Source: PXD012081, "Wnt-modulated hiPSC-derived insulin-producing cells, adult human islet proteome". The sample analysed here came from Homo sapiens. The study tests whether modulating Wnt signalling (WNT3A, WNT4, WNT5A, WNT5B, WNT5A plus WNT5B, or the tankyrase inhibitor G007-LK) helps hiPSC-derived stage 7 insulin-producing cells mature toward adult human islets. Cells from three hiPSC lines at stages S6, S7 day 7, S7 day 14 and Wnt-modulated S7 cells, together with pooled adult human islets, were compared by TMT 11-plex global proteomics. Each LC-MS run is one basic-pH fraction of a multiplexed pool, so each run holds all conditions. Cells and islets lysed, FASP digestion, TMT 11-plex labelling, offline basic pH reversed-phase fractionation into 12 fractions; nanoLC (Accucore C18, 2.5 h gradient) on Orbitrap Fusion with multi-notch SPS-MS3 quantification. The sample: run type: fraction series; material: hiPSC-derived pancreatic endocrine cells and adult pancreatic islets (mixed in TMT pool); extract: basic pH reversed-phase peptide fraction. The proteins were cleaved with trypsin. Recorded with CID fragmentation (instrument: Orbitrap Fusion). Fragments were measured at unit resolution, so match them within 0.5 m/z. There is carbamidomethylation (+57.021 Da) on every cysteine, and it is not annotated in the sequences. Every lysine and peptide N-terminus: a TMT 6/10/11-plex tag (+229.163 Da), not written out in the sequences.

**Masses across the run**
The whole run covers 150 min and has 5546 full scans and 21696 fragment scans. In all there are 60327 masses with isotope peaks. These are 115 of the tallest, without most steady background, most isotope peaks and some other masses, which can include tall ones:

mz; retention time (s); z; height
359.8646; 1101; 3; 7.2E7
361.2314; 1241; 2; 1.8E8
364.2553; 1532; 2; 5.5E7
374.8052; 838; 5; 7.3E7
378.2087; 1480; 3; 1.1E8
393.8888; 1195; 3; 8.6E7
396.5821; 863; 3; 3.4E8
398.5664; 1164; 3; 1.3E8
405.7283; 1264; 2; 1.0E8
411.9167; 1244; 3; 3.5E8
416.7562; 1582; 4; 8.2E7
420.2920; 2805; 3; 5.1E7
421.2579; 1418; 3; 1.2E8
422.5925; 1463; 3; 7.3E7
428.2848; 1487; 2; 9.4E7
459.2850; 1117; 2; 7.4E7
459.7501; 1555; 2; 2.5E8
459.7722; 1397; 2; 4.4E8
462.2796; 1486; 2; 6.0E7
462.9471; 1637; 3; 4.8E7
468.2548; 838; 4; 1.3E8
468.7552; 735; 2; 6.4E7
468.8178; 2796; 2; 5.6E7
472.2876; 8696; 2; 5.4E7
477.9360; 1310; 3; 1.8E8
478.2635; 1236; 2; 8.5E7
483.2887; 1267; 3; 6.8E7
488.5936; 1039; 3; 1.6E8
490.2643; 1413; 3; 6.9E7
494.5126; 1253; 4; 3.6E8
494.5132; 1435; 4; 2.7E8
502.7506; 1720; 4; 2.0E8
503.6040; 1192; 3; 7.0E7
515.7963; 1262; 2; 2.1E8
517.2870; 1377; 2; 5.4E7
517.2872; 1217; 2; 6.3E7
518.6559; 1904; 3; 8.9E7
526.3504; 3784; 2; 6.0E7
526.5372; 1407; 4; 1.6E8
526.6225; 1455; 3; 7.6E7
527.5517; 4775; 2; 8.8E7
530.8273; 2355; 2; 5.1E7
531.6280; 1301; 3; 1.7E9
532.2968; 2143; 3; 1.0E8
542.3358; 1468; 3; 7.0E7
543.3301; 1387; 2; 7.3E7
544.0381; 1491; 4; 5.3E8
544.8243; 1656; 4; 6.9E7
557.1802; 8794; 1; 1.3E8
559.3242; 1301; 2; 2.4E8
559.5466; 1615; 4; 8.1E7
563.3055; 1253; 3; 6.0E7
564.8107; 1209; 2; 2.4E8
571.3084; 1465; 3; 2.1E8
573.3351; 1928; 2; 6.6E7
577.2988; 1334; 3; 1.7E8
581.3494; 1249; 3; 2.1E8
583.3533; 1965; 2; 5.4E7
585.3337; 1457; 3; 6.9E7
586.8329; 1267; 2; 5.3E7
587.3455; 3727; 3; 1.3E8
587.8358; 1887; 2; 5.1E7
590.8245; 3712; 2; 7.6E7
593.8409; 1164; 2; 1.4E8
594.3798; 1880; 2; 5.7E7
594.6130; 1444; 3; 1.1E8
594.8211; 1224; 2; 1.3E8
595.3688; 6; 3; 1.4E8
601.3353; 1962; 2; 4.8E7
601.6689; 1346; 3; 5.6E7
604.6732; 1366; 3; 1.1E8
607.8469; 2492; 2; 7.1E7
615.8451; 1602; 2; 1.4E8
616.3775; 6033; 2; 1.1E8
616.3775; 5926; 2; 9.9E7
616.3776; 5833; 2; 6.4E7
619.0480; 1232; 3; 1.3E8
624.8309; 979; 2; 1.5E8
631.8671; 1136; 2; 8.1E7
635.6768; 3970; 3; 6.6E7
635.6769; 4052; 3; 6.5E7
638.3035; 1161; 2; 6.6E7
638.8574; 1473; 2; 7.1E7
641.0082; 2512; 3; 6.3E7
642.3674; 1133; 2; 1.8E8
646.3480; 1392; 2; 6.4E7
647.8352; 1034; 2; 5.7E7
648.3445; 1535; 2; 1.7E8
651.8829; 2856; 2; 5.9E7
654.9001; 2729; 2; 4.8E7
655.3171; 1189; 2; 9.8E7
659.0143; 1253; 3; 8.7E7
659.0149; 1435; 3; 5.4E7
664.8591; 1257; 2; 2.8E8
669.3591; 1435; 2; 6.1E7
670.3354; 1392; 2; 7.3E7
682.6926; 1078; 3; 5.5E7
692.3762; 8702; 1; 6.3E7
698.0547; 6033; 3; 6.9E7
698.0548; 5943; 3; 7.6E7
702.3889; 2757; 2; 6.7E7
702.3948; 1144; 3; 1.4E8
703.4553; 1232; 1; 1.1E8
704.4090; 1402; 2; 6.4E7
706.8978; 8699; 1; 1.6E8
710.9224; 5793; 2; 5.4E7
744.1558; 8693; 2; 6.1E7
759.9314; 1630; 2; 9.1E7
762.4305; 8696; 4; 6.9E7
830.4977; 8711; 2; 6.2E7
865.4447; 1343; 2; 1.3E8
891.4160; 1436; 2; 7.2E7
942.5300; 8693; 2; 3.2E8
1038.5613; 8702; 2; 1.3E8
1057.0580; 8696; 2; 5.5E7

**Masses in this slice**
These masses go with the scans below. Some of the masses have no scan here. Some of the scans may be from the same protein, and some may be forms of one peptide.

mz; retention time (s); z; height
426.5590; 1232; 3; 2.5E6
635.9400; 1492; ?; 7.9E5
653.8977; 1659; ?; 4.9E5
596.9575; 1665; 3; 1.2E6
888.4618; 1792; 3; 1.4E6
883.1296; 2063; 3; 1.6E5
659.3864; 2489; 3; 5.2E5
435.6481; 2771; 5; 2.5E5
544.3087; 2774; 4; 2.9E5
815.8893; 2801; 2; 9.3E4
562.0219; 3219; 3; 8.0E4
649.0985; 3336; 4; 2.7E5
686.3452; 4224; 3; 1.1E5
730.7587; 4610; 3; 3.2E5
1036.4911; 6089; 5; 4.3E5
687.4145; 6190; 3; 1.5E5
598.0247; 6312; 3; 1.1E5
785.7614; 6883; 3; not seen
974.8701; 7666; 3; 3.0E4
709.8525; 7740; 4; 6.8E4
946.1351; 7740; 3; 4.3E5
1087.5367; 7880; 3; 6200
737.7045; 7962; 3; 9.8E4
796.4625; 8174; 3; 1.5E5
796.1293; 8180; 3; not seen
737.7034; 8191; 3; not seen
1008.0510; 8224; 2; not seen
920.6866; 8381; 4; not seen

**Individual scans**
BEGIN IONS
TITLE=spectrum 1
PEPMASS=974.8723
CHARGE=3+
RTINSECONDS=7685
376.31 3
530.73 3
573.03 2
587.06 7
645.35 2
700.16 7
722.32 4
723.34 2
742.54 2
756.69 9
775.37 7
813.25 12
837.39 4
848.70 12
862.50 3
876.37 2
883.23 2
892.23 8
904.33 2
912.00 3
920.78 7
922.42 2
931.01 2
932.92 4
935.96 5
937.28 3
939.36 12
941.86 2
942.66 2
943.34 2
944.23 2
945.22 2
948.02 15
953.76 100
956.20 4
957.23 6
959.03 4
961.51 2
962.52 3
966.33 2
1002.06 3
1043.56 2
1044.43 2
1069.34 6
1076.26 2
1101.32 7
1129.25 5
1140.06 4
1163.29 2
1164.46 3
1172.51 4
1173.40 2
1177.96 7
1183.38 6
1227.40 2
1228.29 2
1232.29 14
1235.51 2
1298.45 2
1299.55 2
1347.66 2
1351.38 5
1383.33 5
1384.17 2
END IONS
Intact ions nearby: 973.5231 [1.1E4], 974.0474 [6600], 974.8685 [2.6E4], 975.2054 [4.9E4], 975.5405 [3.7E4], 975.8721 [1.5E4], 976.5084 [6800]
Proposed peptide: GQTEGKIPELLASGM[Oxidation]VDNMTK
Confidence: firm
Source protein: Leukocyte elastase inhibitor (SERPINB1, P30740)
Fragment annotation: y1 376.31, y4 722.32, y5 837.39, b4 645.35, b10++ 756.69, b11++ 813.25, b12++ 848.70, b13++ 892.23, b14++ 920.78, b17++ 1101.32, y4 13C 723.34

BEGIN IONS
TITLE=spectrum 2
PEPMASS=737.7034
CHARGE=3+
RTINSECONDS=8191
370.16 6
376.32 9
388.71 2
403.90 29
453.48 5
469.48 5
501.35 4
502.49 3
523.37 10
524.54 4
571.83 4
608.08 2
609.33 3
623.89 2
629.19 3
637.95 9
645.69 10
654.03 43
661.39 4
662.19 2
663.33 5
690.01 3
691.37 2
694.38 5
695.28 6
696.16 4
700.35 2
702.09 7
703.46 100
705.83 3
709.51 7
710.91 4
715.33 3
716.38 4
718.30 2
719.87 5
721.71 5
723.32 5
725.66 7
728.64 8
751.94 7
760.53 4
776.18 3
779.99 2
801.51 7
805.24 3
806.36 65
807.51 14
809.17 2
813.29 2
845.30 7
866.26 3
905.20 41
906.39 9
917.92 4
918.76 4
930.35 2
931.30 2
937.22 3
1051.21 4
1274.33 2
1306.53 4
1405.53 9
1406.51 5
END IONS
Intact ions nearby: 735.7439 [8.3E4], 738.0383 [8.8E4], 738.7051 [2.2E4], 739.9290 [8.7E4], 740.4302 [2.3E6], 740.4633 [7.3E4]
Proposed peptide: GDNM[Oxidation]LEPSANMPWFK
Confidence: firm
Source protein: Elongation factor 1-alpha 1 (EEF1A1, P68104) (or a close relative)
Fragment annotation: y1 376.32, y2 523.37, y4 806.36, y4++ 403.90, y9 1306.53, y9++ 654.03, y10++ 718.30, b4 663.33, b10++ 637.95, b11 1405.53, b11++ 703.46, b12++ 751.94, y3-H2O 691.37, b6 or y13++ 905.20, y2 13C 524.54, y4 13C 807.51, b11 13C 1406.51

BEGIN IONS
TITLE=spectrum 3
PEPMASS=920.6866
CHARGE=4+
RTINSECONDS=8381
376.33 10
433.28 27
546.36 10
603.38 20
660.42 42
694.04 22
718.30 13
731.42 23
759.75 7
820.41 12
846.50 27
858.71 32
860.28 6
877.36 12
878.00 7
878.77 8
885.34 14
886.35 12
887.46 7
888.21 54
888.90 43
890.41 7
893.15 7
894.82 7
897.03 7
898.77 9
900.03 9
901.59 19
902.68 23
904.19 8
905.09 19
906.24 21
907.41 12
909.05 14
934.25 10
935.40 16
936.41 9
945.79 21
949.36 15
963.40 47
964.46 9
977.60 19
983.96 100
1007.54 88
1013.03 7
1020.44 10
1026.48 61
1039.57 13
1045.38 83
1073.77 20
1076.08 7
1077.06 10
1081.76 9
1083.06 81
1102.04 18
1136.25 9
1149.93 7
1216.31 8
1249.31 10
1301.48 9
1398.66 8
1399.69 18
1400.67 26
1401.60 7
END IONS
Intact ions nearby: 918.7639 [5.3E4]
Proposed peptide: GTDYENVQIHMGTIHPEFCDEMDAGGLGK
Confidence: firm
Source protein: Chromosome alignment-maintaining phosphoprotein 1 (CHAMP1, Q96JM3)
Fragment annotation: y1 376.33, y2 433.28, y3 546.36, y4 603.38, y5 660.42, y6 731.42, y7 846.50, y8 977.60, y14++ 878.00, y20++ 1216.31, b10++ 694.04, b14++ 894.82, b15++ 963.40, b17+++ 718.30, b18++ 1149.93, b20+++ 858.71, b23+++ 983.96, b24+++ 1007.54, b25+++ 1026.48, b27+++ 1083.06

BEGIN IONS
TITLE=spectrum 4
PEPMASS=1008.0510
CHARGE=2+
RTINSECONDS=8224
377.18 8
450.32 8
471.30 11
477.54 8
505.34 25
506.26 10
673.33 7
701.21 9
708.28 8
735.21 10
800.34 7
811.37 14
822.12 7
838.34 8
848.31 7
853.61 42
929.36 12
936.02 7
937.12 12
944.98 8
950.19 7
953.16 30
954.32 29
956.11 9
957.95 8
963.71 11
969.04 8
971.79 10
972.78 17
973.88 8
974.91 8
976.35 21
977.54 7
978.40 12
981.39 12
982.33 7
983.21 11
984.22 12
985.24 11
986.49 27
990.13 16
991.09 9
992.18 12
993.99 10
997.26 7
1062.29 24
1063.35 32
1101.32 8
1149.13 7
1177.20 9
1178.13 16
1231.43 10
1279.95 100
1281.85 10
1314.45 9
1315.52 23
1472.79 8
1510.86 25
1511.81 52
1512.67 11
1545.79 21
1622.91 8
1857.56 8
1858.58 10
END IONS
Proposed peptide: FQPVHDLTIGVEFGAR
Confidence: firm
Source protein: Ras-related protein Rab-2A (RAB2A, P61019) (or a close relative)
Fragment annotation: y4 450.32, y7 735.21, y8 848.31, y10 1062.29, y12 1314.45, y14 1510.86, b1 377.18, b2 505.34, b4 701.21, b5 838.34, b6 953.16, a4 673.33, b2 13C 506.26

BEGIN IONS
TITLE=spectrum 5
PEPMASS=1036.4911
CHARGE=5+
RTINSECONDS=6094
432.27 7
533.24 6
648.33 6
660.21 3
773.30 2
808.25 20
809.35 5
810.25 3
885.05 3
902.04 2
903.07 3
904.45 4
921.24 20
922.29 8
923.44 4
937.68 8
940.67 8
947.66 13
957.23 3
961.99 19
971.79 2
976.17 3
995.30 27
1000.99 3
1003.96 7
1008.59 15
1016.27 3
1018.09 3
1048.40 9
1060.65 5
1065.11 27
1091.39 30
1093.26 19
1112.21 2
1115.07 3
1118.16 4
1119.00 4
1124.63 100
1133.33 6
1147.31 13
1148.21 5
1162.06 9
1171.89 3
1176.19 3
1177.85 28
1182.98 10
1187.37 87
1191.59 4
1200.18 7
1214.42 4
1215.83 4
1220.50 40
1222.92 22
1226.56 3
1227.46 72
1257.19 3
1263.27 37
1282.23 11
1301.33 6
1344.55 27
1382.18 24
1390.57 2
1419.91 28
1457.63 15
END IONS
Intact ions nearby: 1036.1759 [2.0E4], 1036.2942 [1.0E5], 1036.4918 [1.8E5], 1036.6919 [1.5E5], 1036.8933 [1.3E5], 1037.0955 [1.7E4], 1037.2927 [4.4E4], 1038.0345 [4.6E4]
Proposed peptide: KKGEEEVTAVDGYETDHQDYCEVCQQGGEIILCDTCPR via the M+2 peak
Confidence: good
Source protein: Chromodomain-helicase-DNA-binding protein 4 (CHD4, Q14839)
Fragment annotation: y3 432.27, y4 533.24, y5 648.33, y6 808.25, y7 921.24, y9 1147.31, y12 1390.57, y17++ 1018.09, b11++ 937.68, b14++ 1112.21, b19+++ 940.67, b21+++ 1048.40, b22+++ 1091.39, b23+++ 1124.63, b24+++ 1177.85, b26+++ 1263.27, b27+++ 1282.23, y8-H2O 1016.27, b25+++ or b16++ 1220.50, y6 13C 809.35, y7 13C 922.29, y9 13C 1148.21

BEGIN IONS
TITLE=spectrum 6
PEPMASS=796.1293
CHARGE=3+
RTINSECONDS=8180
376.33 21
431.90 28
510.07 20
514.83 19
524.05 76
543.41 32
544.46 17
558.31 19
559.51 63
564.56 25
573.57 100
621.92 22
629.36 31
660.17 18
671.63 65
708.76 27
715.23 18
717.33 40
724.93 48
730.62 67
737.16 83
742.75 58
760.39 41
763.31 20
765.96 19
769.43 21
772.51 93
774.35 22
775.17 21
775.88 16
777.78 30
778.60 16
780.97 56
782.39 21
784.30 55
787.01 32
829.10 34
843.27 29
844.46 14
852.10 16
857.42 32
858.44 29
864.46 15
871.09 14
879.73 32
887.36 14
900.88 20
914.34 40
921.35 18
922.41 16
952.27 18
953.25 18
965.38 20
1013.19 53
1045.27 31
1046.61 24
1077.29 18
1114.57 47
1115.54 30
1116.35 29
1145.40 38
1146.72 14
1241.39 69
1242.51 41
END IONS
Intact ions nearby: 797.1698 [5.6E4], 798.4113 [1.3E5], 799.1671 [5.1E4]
Proposed peptide: QKFPSVPVMALTATANPR
Confidence: firm
Source protein: RecQ-like DNA helicase BLM (BLM, P54132)
Fragment annotation: y5 558.31, y8 843.27, y9 914.34, y10 1045.27, y12 1241.39, b2 715.23, b3++ 431.90, b5 1046.61, b6 1145.40, b7++ 621.92, b9++ 737.16, b10++ 772.51, b11++ 829.10, b12++ 879.73, b14++ 965.38, b10-H2O++ or y15++ 763.31, y8 13C 844.46

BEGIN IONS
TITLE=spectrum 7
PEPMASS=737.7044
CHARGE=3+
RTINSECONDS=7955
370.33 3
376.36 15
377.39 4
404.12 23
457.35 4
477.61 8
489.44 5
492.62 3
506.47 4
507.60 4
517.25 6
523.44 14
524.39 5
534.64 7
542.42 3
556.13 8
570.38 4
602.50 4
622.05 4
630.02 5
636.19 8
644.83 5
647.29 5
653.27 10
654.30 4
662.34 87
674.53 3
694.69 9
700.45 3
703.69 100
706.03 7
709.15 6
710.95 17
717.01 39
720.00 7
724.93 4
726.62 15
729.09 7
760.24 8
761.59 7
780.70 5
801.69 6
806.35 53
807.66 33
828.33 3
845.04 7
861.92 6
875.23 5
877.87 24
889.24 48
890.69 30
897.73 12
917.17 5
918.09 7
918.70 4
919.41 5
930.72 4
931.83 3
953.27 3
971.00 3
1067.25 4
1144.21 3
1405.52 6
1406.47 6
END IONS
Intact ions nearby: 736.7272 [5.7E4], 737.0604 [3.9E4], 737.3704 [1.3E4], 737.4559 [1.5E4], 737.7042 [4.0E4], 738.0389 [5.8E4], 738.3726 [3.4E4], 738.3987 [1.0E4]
The same precursor as scan 2, but 4 min earlier. A modification may sit on another residue here, which would move the fragments between the two sites. The peaks in common include that scan's b11, b11++, y1, y2, y4 and y4++.
Proposed peptide: GDNMLEPSANM[Oxidation]PWFK
Confidence: firm
Source protein: Elongation factor 1-alpha 1 (EEF1A1, P68104) (or a close relative)
Fragment annotation: y1 376.36, y2 523.44, y4 806.35, y4++ 404.12, y5 953.27, y9++ 662.34, y10++ 726.62, b4 647.29, b5 760.24, b6 889.24, b11 1405.52, b11++ 703.69, y9-NH3++ or y9-H2O++ 653.27, b11-H2O++ or b11-NH3++ 694.69, y1 13C 377.39, y2 13C 524.39, b11 13C 1406.47

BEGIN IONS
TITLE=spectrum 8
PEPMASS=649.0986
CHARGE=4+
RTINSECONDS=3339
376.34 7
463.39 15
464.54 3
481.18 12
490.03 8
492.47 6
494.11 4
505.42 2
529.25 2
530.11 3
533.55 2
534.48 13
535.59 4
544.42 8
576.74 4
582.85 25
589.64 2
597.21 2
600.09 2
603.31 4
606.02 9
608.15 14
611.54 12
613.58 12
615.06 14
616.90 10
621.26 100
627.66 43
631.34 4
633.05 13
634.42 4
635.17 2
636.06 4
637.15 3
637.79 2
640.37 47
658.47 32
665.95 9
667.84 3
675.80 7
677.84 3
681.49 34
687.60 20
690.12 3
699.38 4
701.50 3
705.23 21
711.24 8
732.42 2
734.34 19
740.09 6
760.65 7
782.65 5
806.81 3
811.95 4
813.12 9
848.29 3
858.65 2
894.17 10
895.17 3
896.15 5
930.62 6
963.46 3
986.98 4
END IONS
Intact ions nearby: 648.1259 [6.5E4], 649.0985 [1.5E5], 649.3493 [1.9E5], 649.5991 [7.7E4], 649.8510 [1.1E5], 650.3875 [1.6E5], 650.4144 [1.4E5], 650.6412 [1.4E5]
Proposed peptide: HPSLNGGGALNGPGSWGALMGGK
Confidence: speculative
Source protein: Podocalyxin-like protein 2 (PODXL2, Q9NZ53), if the peptide is right
Fragment annotation: y1 376.34, y3 490.03, y4 621.26, y5 734.34, b19++ 986.98

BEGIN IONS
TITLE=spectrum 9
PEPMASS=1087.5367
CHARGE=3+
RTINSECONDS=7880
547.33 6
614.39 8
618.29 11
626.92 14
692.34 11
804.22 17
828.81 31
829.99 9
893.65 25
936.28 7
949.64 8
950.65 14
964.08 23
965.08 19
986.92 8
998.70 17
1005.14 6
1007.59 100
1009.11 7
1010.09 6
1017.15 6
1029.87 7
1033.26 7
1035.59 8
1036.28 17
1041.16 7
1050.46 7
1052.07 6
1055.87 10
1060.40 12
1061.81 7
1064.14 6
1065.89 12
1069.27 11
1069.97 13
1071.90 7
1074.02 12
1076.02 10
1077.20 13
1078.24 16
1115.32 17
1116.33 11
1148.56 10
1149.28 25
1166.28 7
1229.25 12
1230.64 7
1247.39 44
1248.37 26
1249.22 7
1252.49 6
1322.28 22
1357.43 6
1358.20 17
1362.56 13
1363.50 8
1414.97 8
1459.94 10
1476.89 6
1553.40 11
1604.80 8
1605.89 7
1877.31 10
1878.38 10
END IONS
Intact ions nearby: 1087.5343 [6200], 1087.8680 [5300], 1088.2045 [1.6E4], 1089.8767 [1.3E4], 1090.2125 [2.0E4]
Proposed peptide: LAAETSQGQHMGTDELDGLLCGEANGK
Confidence: firm
Source protein: Catenin delta-2 (CTNND2, Q9UQB3)
Fragment annotation: y3 547.33, y4 618.29, y6 804.22, y7 964.08, y8 1077.20, y10 1247.39, y11 1362.56, y13 1604.80, y17++ 1005.14, y20++ 1166.28, y26++ 1459.94, b4 614.39, b9 1115.32, b10 1252.49, b10++ 626.92, b11++ 692.34, b14++ 828.81, b15++ 893.65, b17++ 1007.59, b18++ 1036.28, b20++ 1149.28, b23++ 1322.28, b24++ 1357.43, y8-NH3 1060.40, b16++ or y25+++ 949.64, b17-NH3++ or b17-H2O++ 998.70, b25++ or y25-H2O++ 1414.97, b9 13C 1116.33, y10 13C 1248.37, y11 13C 1363.50, y13 13C 1605.89

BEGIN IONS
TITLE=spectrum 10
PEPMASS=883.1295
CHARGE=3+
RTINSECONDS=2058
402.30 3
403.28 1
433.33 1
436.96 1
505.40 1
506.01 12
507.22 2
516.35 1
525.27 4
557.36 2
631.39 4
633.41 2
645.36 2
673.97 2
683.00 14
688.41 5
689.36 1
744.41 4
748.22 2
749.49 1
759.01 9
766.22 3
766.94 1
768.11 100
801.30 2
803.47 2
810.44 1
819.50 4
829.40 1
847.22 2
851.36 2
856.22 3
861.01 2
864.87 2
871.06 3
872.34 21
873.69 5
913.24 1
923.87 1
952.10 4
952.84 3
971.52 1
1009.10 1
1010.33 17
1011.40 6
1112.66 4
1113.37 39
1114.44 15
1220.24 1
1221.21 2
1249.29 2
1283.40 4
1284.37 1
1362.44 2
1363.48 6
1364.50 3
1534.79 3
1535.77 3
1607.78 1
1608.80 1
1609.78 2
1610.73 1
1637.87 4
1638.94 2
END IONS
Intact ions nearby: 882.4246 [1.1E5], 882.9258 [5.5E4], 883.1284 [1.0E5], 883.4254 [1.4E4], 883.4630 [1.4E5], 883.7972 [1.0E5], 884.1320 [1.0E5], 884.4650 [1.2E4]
Proposed peptide: GETGAVGAP[Oxidation]GAP[Oxidation]GPP[Oxidation]GSPGPAGPTGK
Confidence: fair
Source protein: Collagen alpha-1(II) chain (COL2A1, P02458), if the peptide is right
Fragment annotation: y4 631.39, y5 688.41, y7 856.22, y9 1010.33, y9++ 506.01, y13++ 683.00, y15 1534.79, y15++ 768.11, y16++ 803.47, b6 744.41, b8 872.34, b11 1113.37, b13 1283.40, b17 1637.87, b17++ 819.50, b13-H2O++ 633.41, y15-H2O++ or y6 759.01, y5 13C 689.36, y9 13C 1011.40, b11 13C 1114.44, b13 13C 1284.37, y15 13C 1535.77, b17 13C 1638.94

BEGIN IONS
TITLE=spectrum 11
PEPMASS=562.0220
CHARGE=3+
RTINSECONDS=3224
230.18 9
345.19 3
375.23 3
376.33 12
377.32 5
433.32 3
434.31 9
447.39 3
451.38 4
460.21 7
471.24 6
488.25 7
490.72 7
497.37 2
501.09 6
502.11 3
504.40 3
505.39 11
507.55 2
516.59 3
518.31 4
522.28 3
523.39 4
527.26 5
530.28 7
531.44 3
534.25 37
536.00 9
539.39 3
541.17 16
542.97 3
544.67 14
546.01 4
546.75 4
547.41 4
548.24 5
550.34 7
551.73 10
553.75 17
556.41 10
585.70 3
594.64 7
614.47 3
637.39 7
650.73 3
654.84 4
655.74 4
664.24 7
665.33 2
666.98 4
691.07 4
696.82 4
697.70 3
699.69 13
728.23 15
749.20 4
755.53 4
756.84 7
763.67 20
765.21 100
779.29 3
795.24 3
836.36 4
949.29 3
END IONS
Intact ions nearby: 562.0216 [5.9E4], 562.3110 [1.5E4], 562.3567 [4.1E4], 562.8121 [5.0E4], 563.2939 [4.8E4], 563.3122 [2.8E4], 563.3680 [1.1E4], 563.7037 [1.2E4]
Proposed peptide: GPLGPNWKK
Confidence: good
Source protein: Phosphatidylinositol transfer protein beta isoform (PITPNB, P48739)
Fragment annotation: y1 376.33, y7+++ 434.31, y8++ 699.69, b3 497.37, b6 765.21, precursor-H2O+++ 556.41

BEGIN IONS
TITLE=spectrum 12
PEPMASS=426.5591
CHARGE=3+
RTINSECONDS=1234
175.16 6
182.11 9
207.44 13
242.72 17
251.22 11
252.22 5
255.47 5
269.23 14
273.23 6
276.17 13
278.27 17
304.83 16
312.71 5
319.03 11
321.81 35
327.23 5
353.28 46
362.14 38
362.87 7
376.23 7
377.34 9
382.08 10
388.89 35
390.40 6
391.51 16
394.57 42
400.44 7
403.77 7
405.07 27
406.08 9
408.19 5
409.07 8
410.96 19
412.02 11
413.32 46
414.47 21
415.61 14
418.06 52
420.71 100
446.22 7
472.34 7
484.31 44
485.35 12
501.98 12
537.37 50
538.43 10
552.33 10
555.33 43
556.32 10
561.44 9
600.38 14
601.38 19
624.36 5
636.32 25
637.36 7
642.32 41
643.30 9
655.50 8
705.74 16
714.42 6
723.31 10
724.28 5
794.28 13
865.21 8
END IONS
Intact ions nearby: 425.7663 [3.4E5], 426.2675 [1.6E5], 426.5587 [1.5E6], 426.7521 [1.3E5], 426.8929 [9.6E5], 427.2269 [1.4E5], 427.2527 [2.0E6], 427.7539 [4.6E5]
Proposed peptide: FCVSAAHTR
Confidence: firm
Source protein: Serine palmitoyltransferase 3 (SPTLC3, Q9NUV7)
Fragment annotation: y1 175.16, y2 276.17, y3 413.32, y3++ 207.44, y4 484.31, y4++ 242.72, y5 555.33, y5++ 278.27, y6 642.32, y6++ 321.81, b1 377.34, b2 537.37, b3 636.32, b4 723.31, b4++ 362.14, b5 794.28, b7++ 501.98, b8++ 552.33, y6-H2O 624.36, y6-H2O++ 312.71, b4-H2O++ 353.28, b5-H2O++ 388.89, y5-H2O++ or b2++ 269.23, precursor-H2O+++ 420.71, y4 13C 485.35, b2 13C 538.43, y5 13C 556.32, b3 13C 637.36, y6 13C 643.30, b4 13C 724.28

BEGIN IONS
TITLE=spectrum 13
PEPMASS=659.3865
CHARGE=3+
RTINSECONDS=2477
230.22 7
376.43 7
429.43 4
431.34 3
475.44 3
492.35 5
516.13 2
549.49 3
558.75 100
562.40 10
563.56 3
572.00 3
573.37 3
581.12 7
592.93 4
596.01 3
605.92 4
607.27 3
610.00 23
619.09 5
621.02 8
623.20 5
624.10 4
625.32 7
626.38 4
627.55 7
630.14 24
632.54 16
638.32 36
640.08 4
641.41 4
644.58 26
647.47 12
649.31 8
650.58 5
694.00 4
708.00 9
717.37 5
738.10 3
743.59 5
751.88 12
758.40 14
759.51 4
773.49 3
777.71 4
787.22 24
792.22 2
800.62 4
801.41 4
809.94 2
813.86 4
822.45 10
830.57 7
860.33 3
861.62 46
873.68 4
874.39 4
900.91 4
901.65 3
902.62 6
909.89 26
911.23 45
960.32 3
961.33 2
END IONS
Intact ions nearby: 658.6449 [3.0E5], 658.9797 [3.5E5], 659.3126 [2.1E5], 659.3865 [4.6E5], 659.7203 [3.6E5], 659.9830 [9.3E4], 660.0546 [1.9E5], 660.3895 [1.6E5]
Proposed peptide: SNMSPDKPVSVK
Confidence: firm
Source protein: Isoform 5 of Sodium bicarbonate cotransporter 3 (SLC4A7, Q9Y6M7-5) (or a close relative)
Fragment annotation: y1 376.43, y2 475.44, y5 758.40, y6++ 558.75, y10++ 773.49, y11++ 830.57, b4 649.31, b6 861.62, b7++ 610.00, b10++ 751.88, y4-NH3 644.58, y3 or b3 562.40, y9++ or b9++ 708.00, y5 13C 759.51

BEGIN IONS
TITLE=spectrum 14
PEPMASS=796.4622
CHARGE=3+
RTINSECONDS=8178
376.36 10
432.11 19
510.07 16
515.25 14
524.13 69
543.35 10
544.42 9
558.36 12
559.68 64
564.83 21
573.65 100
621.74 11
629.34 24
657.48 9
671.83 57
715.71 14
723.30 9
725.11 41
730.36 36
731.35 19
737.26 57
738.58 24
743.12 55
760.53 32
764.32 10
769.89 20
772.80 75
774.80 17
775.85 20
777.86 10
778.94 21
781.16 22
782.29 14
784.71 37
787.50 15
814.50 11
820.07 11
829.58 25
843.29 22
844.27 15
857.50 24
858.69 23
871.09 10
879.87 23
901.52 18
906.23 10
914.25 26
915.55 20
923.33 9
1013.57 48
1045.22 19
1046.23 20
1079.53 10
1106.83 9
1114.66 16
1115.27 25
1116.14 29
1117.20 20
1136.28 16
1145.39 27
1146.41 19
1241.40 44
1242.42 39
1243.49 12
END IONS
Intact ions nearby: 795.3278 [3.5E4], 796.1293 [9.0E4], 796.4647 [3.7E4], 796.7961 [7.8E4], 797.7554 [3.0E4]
Proposed peptide: QKFPSVPVMALTATANPR via the M+1 peak
Confidence: fair
Next best: Q[Deamidated]KFPSVPVMALTATANPR (speculative)
Source protein: RecQ-like DNA helicase BLM (BLM, P54132)
Fragment annotation for the leading candidate: y7 730.36, y8 843.29, y9 914.25, y10 1045.22, y12 1241.40, b5 1046.23, b5++ 524.13, b6 1145.39, b6++ 573.65, b9++ 737.26, b10++ 772.80, b7++ or y12++ 621.74, y7 13C 731.35, b6 13C 1146.41, y12 13C 1242.42

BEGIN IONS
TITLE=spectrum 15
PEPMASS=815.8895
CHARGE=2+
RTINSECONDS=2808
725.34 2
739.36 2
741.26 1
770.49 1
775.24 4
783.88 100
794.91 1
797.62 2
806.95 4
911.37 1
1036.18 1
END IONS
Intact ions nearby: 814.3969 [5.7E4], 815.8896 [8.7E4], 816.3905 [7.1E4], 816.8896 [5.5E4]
Proposed peptide: NSFQCGIM[Oxidation]CLR
Confidence: tentative
Source protein: Liprin-alpha-1 (PPFIA1, Q13136), if the peptide is right
Fragment annotation: precursor-H2O++ 806.95

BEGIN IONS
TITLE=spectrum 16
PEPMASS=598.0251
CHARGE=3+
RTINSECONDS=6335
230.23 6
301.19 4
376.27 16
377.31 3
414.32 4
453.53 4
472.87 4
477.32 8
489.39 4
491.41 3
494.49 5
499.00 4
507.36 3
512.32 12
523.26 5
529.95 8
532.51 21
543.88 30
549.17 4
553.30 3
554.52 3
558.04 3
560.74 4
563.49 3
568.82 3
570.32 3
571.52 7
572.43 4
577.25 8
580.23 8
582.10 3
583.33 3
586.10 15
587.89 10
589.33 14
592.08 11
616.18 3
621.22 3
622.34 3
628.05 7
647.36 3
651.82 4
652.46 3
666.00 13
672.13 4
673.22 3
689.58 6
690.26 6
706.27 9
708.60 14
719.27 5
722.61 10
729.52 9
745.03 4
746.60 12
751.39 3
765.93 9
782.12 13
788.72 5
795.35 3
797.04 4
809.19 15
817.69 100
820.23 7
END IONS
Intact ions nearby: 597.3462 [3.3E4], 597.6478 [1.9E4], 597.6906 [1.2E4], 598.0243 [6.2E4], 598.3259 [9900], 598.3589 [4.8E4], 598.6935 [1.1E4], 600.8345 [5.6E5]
Proposed peptide: ALWEKPFISSR
Confidence: firm
Source protein: Kallistatin (SERPINA4, P29622)
Fragment annotation: y6 706.27, y7++ 532.51, y10++ 746.60, b1 301.19, b2 414.32, b4 729.52, b5++ 543.88, b7++ 666.00, b8++ 722.61, b9++ 765.93, y8-H2O++ 587.89

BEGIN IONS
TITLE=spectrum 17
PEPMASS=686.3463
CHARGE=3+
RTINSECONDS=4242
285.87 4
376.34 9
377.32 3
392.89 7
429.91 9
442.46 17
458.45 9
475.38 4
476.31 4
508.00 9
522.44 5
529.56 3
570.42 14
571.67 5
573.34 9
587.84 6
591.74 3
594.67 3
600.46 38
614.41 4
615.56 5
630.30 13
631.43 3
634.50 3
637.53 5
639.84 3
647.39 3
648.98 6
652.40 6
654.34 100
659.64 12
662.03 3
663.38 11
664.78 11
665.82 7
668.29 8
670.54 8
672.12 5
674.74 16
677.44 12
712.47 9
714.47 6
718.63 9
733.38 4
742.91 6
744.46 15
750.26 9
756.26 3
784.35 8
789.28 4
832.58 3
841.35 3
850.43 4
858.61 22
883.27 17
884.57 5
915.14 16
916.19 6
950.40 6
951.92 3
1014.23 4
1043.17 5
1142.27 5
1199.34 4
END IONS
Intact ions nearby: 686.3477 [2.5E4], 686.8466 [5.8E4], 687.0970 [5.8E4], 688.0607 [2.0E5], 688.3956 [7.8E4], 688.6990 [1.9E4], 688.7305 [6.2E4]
Proposed peptide: AGGAQLGVMQGPMGPM[Oxidation]GPR
Confidence: firm
Source protein: Collagen alpha-1(II) chain (COL2A1, P02458)
Fragment annotation: y5 573.34, y6 630.30, y8++ 429.91, y9 915.14, y9++ 458.45, y10++ 522.44, y11++ 587.84, y12++ 637.53, y17++ 850.43, b5 614.41, b7 784.35, b8 883.27, b8++ 442.46, b9++ 508.00, b11++ 600.46, b12++ 648.98, b14++ 742.91, y6 13C 631.43, y9 13C 916.19

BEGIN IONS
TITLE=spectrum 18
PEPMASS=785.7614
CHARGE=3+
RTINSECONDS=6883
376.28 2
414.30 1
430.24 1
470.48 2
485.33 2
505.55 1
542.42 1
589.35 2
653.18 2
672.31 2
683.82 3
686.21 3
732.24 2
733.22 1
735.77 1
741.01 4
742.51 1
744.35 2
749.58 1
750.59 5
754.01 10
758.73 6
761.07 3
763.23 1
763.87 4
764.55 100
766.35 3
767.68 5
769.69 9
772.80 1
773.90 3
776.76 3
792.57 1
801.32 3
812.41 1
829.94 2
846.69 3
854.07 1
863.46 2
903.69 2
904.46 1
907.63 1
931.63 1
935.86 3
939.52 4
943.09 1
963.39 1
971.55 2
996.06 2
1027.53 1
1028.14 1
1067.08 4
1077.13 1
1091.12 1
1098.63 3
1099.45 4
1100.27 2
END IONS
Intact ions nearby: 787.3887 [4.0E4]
Proposed peptide: ALAGPDQGITEILM[Oxidation]NRPSAR
Confidence: good
Source protein: Enoyl-CoA hydratase domain-containing protein 2, mitochondrial (ECHDC2, Q86YB7)
Fragment annotation: y14++ 801.32, y17++ 935.86, y18++ 971.55, b8 939.52

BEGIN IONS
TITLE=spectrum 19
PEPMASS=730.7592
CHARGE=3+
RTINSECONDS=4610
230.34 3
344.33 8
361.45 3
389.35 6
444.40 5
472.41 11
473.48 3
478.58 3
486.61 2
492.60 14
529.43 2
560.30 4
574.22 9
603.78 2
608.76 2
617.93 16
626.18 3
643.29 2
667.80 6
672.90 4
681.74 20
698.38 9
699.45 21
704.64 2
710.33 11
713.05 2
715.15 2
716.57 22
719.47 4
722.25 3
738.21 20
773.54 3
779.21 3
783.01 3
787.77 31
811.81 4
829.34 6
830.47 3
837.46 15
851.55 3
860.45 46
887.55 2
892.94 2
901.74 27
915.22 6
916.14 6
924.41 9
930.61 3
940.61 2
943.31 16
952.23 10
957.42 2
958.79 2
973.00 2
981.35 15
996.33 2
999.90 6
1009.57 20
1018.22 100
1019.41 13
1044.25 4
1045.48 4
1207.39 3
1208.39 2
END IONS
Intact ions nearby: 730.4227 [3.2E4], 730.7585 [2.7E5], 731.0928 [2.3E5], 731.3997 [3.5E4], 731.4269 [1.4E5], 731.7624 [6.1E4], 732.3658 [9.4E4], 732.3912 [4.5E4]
Proposed peptide: NQPGKYSQLVVETIR
Confidence: firm
Source protein: Histone H1.10 (H1-10, Q92522)
Fragment annotation: y3 389.35, y6 716.57, y11++ 783.01, y13++ 860.45, y14++ 924.41, b1 344.33, b2 472.41, b5++ 492.60, b8++ 681.74, b9++ 738.21, b10++ 787.77, b11++ 837.46, b12++ 901.74, b13++ 952.23, y6-H2O 698.38, y6-NH3 699.45, b13-H2O++ 943.31, a2 444.40, b2 13C 473.48

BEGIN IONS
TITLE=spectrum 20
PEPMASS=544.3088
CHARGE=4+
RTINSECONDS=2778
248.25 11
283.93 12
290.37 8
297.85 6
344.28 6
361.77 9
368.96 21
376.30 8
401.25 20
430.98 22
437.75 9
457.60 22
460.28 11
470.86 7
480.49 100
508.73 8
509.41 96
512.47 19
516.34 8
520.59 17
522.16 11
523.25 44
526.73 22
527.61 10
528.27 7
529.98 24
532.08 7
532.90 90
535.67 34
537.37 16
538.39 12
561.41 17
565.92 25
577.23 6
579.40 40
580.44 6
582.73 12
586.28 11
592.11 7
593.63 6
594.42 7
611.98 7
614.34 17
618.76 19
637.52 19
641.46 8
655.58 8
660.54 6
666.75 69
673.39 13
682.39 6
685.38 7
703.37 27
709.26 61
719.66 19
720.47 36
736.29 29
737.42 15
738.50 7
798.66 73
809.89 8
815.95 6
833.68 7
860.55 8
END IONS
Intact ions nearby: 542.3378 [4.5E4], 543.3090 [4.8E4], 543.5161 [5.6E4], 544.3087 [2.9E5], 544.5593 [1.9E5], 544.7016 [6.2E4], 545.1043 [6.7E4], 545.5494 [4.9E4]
Proposed peptide: LHVPEKFEPTHPER
Confidence: good
Source protein: Isoform 5 of Sodium bicarbonate cotransporter 3 (SLC4A7, Q9Y6M7-5) (or a close relative)
Fragment annotation: y3 401.25, y6 736.29, y6++ 368.96, y9++ 685.38, y9+++ 457.60, y11++ 798.66, y11+++ 532.90, y12+++ 565.92, b3 579.40, b3++ 290.37, b7++ 655.58, b3-H2O 561.41, b2 or b8+++ 480.49, b3 13C 580.44, y6 13C 737.42

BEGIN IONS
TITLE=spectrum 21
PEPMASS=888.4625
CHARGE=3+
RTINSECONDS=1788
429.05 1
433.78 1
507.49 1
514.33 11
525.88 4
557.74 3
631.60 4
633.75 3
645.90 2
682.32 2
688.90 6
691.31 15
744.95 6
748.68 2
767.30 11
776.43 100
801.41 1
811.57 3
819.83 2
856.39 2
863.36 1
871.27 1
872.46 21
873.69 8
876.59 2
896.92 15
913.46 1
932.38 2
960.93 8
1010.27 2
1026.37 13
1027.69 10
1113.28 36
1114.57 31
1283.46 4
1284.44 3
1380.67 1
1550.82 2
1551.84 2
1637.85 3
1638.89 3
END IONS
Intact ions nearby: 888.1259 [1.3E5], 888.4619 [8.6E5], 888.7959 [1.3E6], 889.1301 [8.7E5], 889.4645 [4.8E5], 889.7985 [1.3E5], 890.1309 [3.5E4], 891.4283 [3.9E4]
Proposed peptide: no reliable match

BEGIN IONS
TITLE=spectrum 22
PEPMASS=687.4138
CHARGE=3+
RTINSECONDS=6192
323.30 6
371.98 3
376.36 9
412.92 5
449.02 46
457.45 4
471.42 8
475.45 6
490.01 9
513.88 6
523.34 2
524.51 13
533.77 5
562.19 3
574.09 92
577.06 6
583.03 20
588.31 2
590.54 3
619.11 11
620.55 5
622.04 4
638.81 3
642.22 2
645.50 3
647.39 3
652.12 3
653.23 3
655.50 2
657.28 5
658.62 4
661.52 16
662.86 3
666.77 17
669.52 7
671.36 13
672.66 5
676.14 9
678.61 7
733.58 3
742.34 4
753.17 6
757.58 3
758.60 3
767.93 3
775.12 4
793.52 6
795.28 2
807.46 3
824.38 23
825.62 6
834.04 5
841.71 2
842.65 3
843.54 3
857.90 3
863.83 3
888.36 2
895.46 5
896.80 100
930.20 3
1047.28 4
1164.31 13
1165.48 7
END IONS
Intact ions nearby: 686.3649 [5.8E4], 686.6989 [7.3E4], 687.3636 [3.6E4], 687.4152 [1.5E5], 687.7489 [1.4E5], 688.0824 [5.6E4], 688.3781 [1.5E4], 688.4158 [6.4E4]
Proposed peptide: GAIPGQAPGSVPGPGLVK
Confidence: firm
Source protein: Dynactin subunit 1 (DCTN1, Q14203)
Fragment annotation: y1 376.36, y2 475.45, y7 896.80, y7++ 449.02, y11++ 619.11, b3 471.42, b7 824.38, b9++ 490.01, b11++ 583.03, y2-H2O 457.45, b10-H2O++ 524.51, b11-H2O++ 574.09

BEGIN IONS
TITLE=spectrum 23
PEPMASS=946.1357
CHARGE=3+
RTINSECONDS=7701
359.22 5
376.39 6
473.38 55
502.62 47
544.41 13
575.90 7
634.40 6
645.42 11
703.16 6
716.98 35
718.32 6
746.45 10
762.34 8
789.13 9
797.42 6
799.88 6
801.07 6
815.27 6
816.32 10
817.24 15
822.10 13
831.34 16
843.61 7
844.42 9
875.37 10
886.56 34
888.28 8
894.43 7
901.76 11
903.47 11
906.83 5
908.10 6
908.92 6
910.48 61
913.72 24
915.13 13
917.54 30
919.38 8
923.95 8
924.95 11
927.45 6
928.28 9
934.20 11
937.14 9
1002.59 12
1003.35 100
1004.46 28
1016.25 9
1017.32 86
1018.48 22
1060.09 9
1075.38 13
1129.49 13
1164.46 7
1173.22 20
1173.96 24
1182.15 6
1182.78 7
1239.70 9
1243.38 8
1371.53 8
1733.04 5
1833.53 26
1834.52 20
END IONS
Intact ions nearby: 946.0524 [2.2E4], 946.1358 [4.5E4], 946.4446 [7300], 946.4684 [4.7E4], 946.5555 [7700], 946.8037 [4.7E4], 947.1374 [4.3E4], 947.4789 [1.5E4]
Proposed peptide: EPFDLGEPEQSNGGFPCTTAPK
Confidence: firm
Source protein: Endophilin-A2 (SH3GL1, Q99961)
Fragment annotation: y1 376.39, y2 473.38, y3 544.41, y4 645.42, y5 746.45, y7++ 502.62, y8++ 575.90, y13++ 797.42, y15++ 910.48, y18++ 1060.09, y21++ 1239.70, b4 718.32, b5 831.34, b6 888.28, b7 1017.32, b9 1243.38, b10 1371.53, b13++ 815.27, b15 1833.53, b15++ 917.54, y7 or y17++ 1003.35, b7 13C 1018.48, b15 13C 1834.52

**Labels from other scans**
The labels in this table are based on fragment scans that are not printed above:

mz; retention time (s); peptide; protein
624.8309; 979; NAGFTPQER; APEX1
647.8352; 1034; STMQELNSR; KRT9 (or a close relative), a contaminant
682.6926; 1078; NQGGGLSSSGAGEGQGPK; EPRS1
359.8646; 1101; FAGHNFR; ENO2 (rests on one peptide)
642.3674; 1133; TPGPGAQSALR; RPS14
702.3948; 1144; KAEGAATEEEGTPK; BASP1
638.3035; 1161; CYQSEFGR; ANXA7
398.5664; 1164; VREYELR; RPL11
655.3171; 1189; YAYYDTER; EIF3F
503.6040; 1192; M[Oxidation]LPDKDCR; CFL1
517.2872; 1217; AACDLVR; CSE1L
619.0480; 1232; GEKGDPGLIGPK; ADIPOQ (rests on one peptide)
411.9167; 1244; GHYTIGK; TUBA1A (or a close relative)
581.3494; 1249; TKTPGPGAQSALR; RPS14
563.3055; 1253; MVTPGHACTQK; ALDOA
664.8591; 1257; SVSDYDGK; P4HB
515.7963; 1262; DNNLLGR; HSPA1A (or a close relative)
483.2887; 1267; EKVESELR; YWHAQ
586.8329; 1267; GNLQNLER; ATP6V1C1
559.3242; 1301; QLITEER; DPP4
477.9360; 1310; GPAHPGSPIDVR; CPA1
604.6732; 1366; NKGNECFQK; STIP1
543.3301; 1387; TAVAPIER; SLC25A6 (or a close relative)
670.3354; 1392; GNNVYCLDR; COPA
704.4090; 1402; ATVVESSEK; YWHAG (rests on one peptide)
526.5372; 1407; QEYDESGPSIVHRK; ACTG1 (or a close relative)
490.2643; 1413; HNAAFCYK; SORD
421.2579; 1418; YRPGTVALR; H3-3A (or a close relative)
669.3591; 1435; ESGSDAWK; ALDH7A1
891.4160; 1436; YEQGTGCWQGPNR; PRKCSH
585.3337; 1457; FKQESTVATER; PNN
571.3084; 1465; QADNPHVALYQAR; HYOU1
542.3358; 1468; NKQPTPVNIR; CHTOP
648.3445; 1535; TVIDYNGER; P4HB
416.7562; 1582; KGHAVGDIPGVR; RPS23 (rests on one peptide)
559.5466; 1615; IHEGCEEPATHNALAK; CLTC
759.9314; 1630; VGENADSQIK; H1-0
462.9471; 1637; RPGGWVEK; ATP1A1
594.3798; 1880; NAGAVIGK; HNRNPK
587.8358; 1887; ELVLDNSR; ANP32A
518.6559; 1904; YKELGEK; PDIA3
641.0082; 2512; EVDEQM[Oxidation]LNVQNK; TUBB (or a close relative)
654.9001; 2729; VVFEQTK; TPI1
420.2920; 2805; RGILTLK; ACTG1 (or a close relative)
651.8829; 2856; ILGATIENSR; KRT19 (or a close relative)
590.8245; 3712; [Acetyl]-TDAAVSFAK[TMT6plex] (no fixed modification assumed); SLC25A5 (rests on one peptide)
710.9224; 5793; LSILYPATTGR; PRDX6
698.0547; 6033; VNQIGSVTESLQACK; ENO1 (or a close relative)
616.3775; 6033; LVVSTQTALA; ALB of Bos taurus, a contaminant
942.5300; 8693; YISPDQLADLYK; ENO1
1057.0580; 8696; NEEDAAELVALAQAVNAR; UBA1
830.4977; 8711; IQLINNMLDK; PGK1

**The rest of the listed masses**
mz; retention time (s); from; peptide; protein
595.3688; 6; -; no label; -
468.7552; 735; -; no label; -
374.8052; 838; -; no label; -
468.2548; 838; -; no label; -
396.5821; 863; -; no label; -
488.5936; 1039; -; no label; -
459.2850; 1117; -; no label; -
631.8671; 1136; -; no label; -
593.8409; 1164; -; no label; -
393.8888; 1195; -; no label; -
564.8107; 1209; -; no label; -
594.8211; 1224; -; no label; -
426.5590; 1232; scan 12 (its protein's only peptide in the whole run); FCVSAAHTR; SPTLC3 (rests on one peptide)
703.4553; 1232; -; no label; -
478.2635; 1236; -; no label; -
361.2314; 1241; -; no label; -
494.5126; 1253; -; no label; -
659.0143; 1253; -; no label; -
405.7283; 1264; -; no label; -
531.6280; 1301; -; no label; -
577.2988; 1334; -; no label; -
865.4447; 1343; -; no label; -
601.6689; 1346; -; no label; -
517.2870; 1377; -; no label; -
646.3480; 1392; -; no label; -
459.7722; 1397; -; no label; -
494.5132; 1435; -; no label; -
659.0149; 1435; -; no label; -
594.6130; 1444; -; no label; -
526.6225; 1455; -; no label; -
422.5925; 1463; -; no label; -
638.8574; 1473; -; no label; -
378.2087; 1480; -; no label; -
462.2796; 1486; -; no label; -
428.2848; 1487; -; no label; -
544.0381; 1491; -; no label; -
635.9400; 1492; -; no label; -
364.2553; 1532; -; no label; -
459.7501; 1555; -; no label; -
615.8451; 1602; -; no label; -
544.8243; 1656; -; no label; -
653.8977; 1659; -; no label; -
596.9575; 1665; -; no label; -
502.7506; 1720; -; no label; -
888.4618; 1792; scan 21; no label; -
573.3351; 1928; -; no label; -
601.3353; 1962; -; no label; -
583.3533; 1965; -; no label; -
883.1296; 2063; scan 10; GETGAVGAP[Oxidation]GAP[Oxidation]GPP[Oxidation]GSPGPAGPTGK (uncertain); COL2A1, if the peptide is right
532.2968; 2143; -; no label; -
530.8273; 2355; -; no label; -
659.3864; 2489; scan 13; SNMSPDKPVSVK; SLC4A7 (or a close relative)
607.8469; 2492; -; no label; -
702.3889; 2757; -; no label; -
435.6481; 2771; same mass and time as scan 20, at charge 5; LHVPEKFEPTHPER; SLC4A7 (or a close relative)
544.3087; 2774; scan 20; LHVPEKFEPTHPER; SLC4A7 (or a close relative)
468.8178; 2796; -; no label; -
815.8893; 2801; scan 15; NSFQCGIM[Oxidation]CLR (uncertain); PPFIA1, if the peptide is right
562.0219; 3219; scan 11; GPLGPNWKK; PITPNB
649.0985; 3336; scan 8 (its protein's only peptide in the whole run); HPSLNGGGALNGPGSWGALMGGK (only a guess); PODXL2, if the peptide is right (rests on one peptide)
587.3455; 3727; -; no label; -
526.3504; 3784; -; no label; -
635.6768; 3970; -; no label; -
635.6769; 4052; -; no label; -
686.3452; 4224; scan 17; AGGAQLGVMQGPMGPM[Oxidation]GPR; COL2A1
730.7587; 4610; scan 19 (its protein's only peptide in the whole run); NQPGKYSQLVVETIR; H1-10 (rests on one peptide)
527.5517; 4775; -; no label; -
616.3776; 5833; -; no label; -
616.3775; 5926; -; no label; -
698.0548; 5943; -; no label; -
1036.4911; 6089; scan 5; KKGEEEVTAVDGYETDHQDYCEVCQQGGEIILCDTCPR via the M+2 peak; CHD4
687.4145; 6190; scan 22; GAIPGQAPGSVPGPGLVK; DCTN1
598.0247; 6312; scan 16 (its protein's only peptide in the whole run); ALWEKPFISSR; SERPINA4 (rests on one peptide)
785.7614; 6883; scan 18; ALAGPDQGITEILM[Oxidation]NRPSAR; ECHDC2
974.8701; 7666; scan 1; GQTEGKIPELLASGM[Oxidation]VDNMTK; SERPINB1
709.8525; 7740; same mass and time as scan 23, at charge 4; EPFDLGEPEQSNGGFPCTTAPK; SH3GL1
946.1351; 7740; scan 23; EPFDLGEPEQSNGGFPCTTAPK; SH3GL1
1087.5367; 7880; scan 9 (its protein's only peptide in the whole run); LAAETSQGQHMGTDELDGLLCGEANGK; CTNND2 (rests on one peptide)
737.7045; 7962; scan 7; GDNMLEPSANM[Oxidation]PWFK; EEF1A1 (or a close relative)
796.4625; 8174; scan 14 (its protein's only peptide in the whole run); QKFPSVPVMALTATANPR via the M+1 peak (uncertain); BLM (rests on one peptide)
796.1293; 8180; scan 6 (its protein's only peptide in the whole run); QKFPSVPVMALTATANPR; BLM (rests on one peptide)
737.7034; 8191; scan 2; GDNM[Oxidation]LEPSANMPWFK; EEF1A1 (or a close relative)
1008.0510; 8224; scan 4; FQPVHDLTIGVEFGAR; RAB2A (or a close relative)
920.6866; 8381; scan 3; GTDYENVQIHMGTIHPEFCDEMDAGGLGK; CHAMP1
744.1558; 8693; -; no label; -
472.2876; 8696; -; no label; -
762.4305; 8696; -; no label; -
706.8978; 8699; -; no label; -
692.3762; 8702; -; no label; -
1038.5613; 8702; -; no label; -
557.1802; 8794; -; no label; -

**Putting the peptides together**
- Scans 13 and 20: 2 peptides of Isoform 5 of Sodium bicarbonate cotransporter 3 (SLC4A7, Q9Y6M7-5). These scans cover residues 435-448 and 771-782 of its 800 residues. Each could also come from a close relative.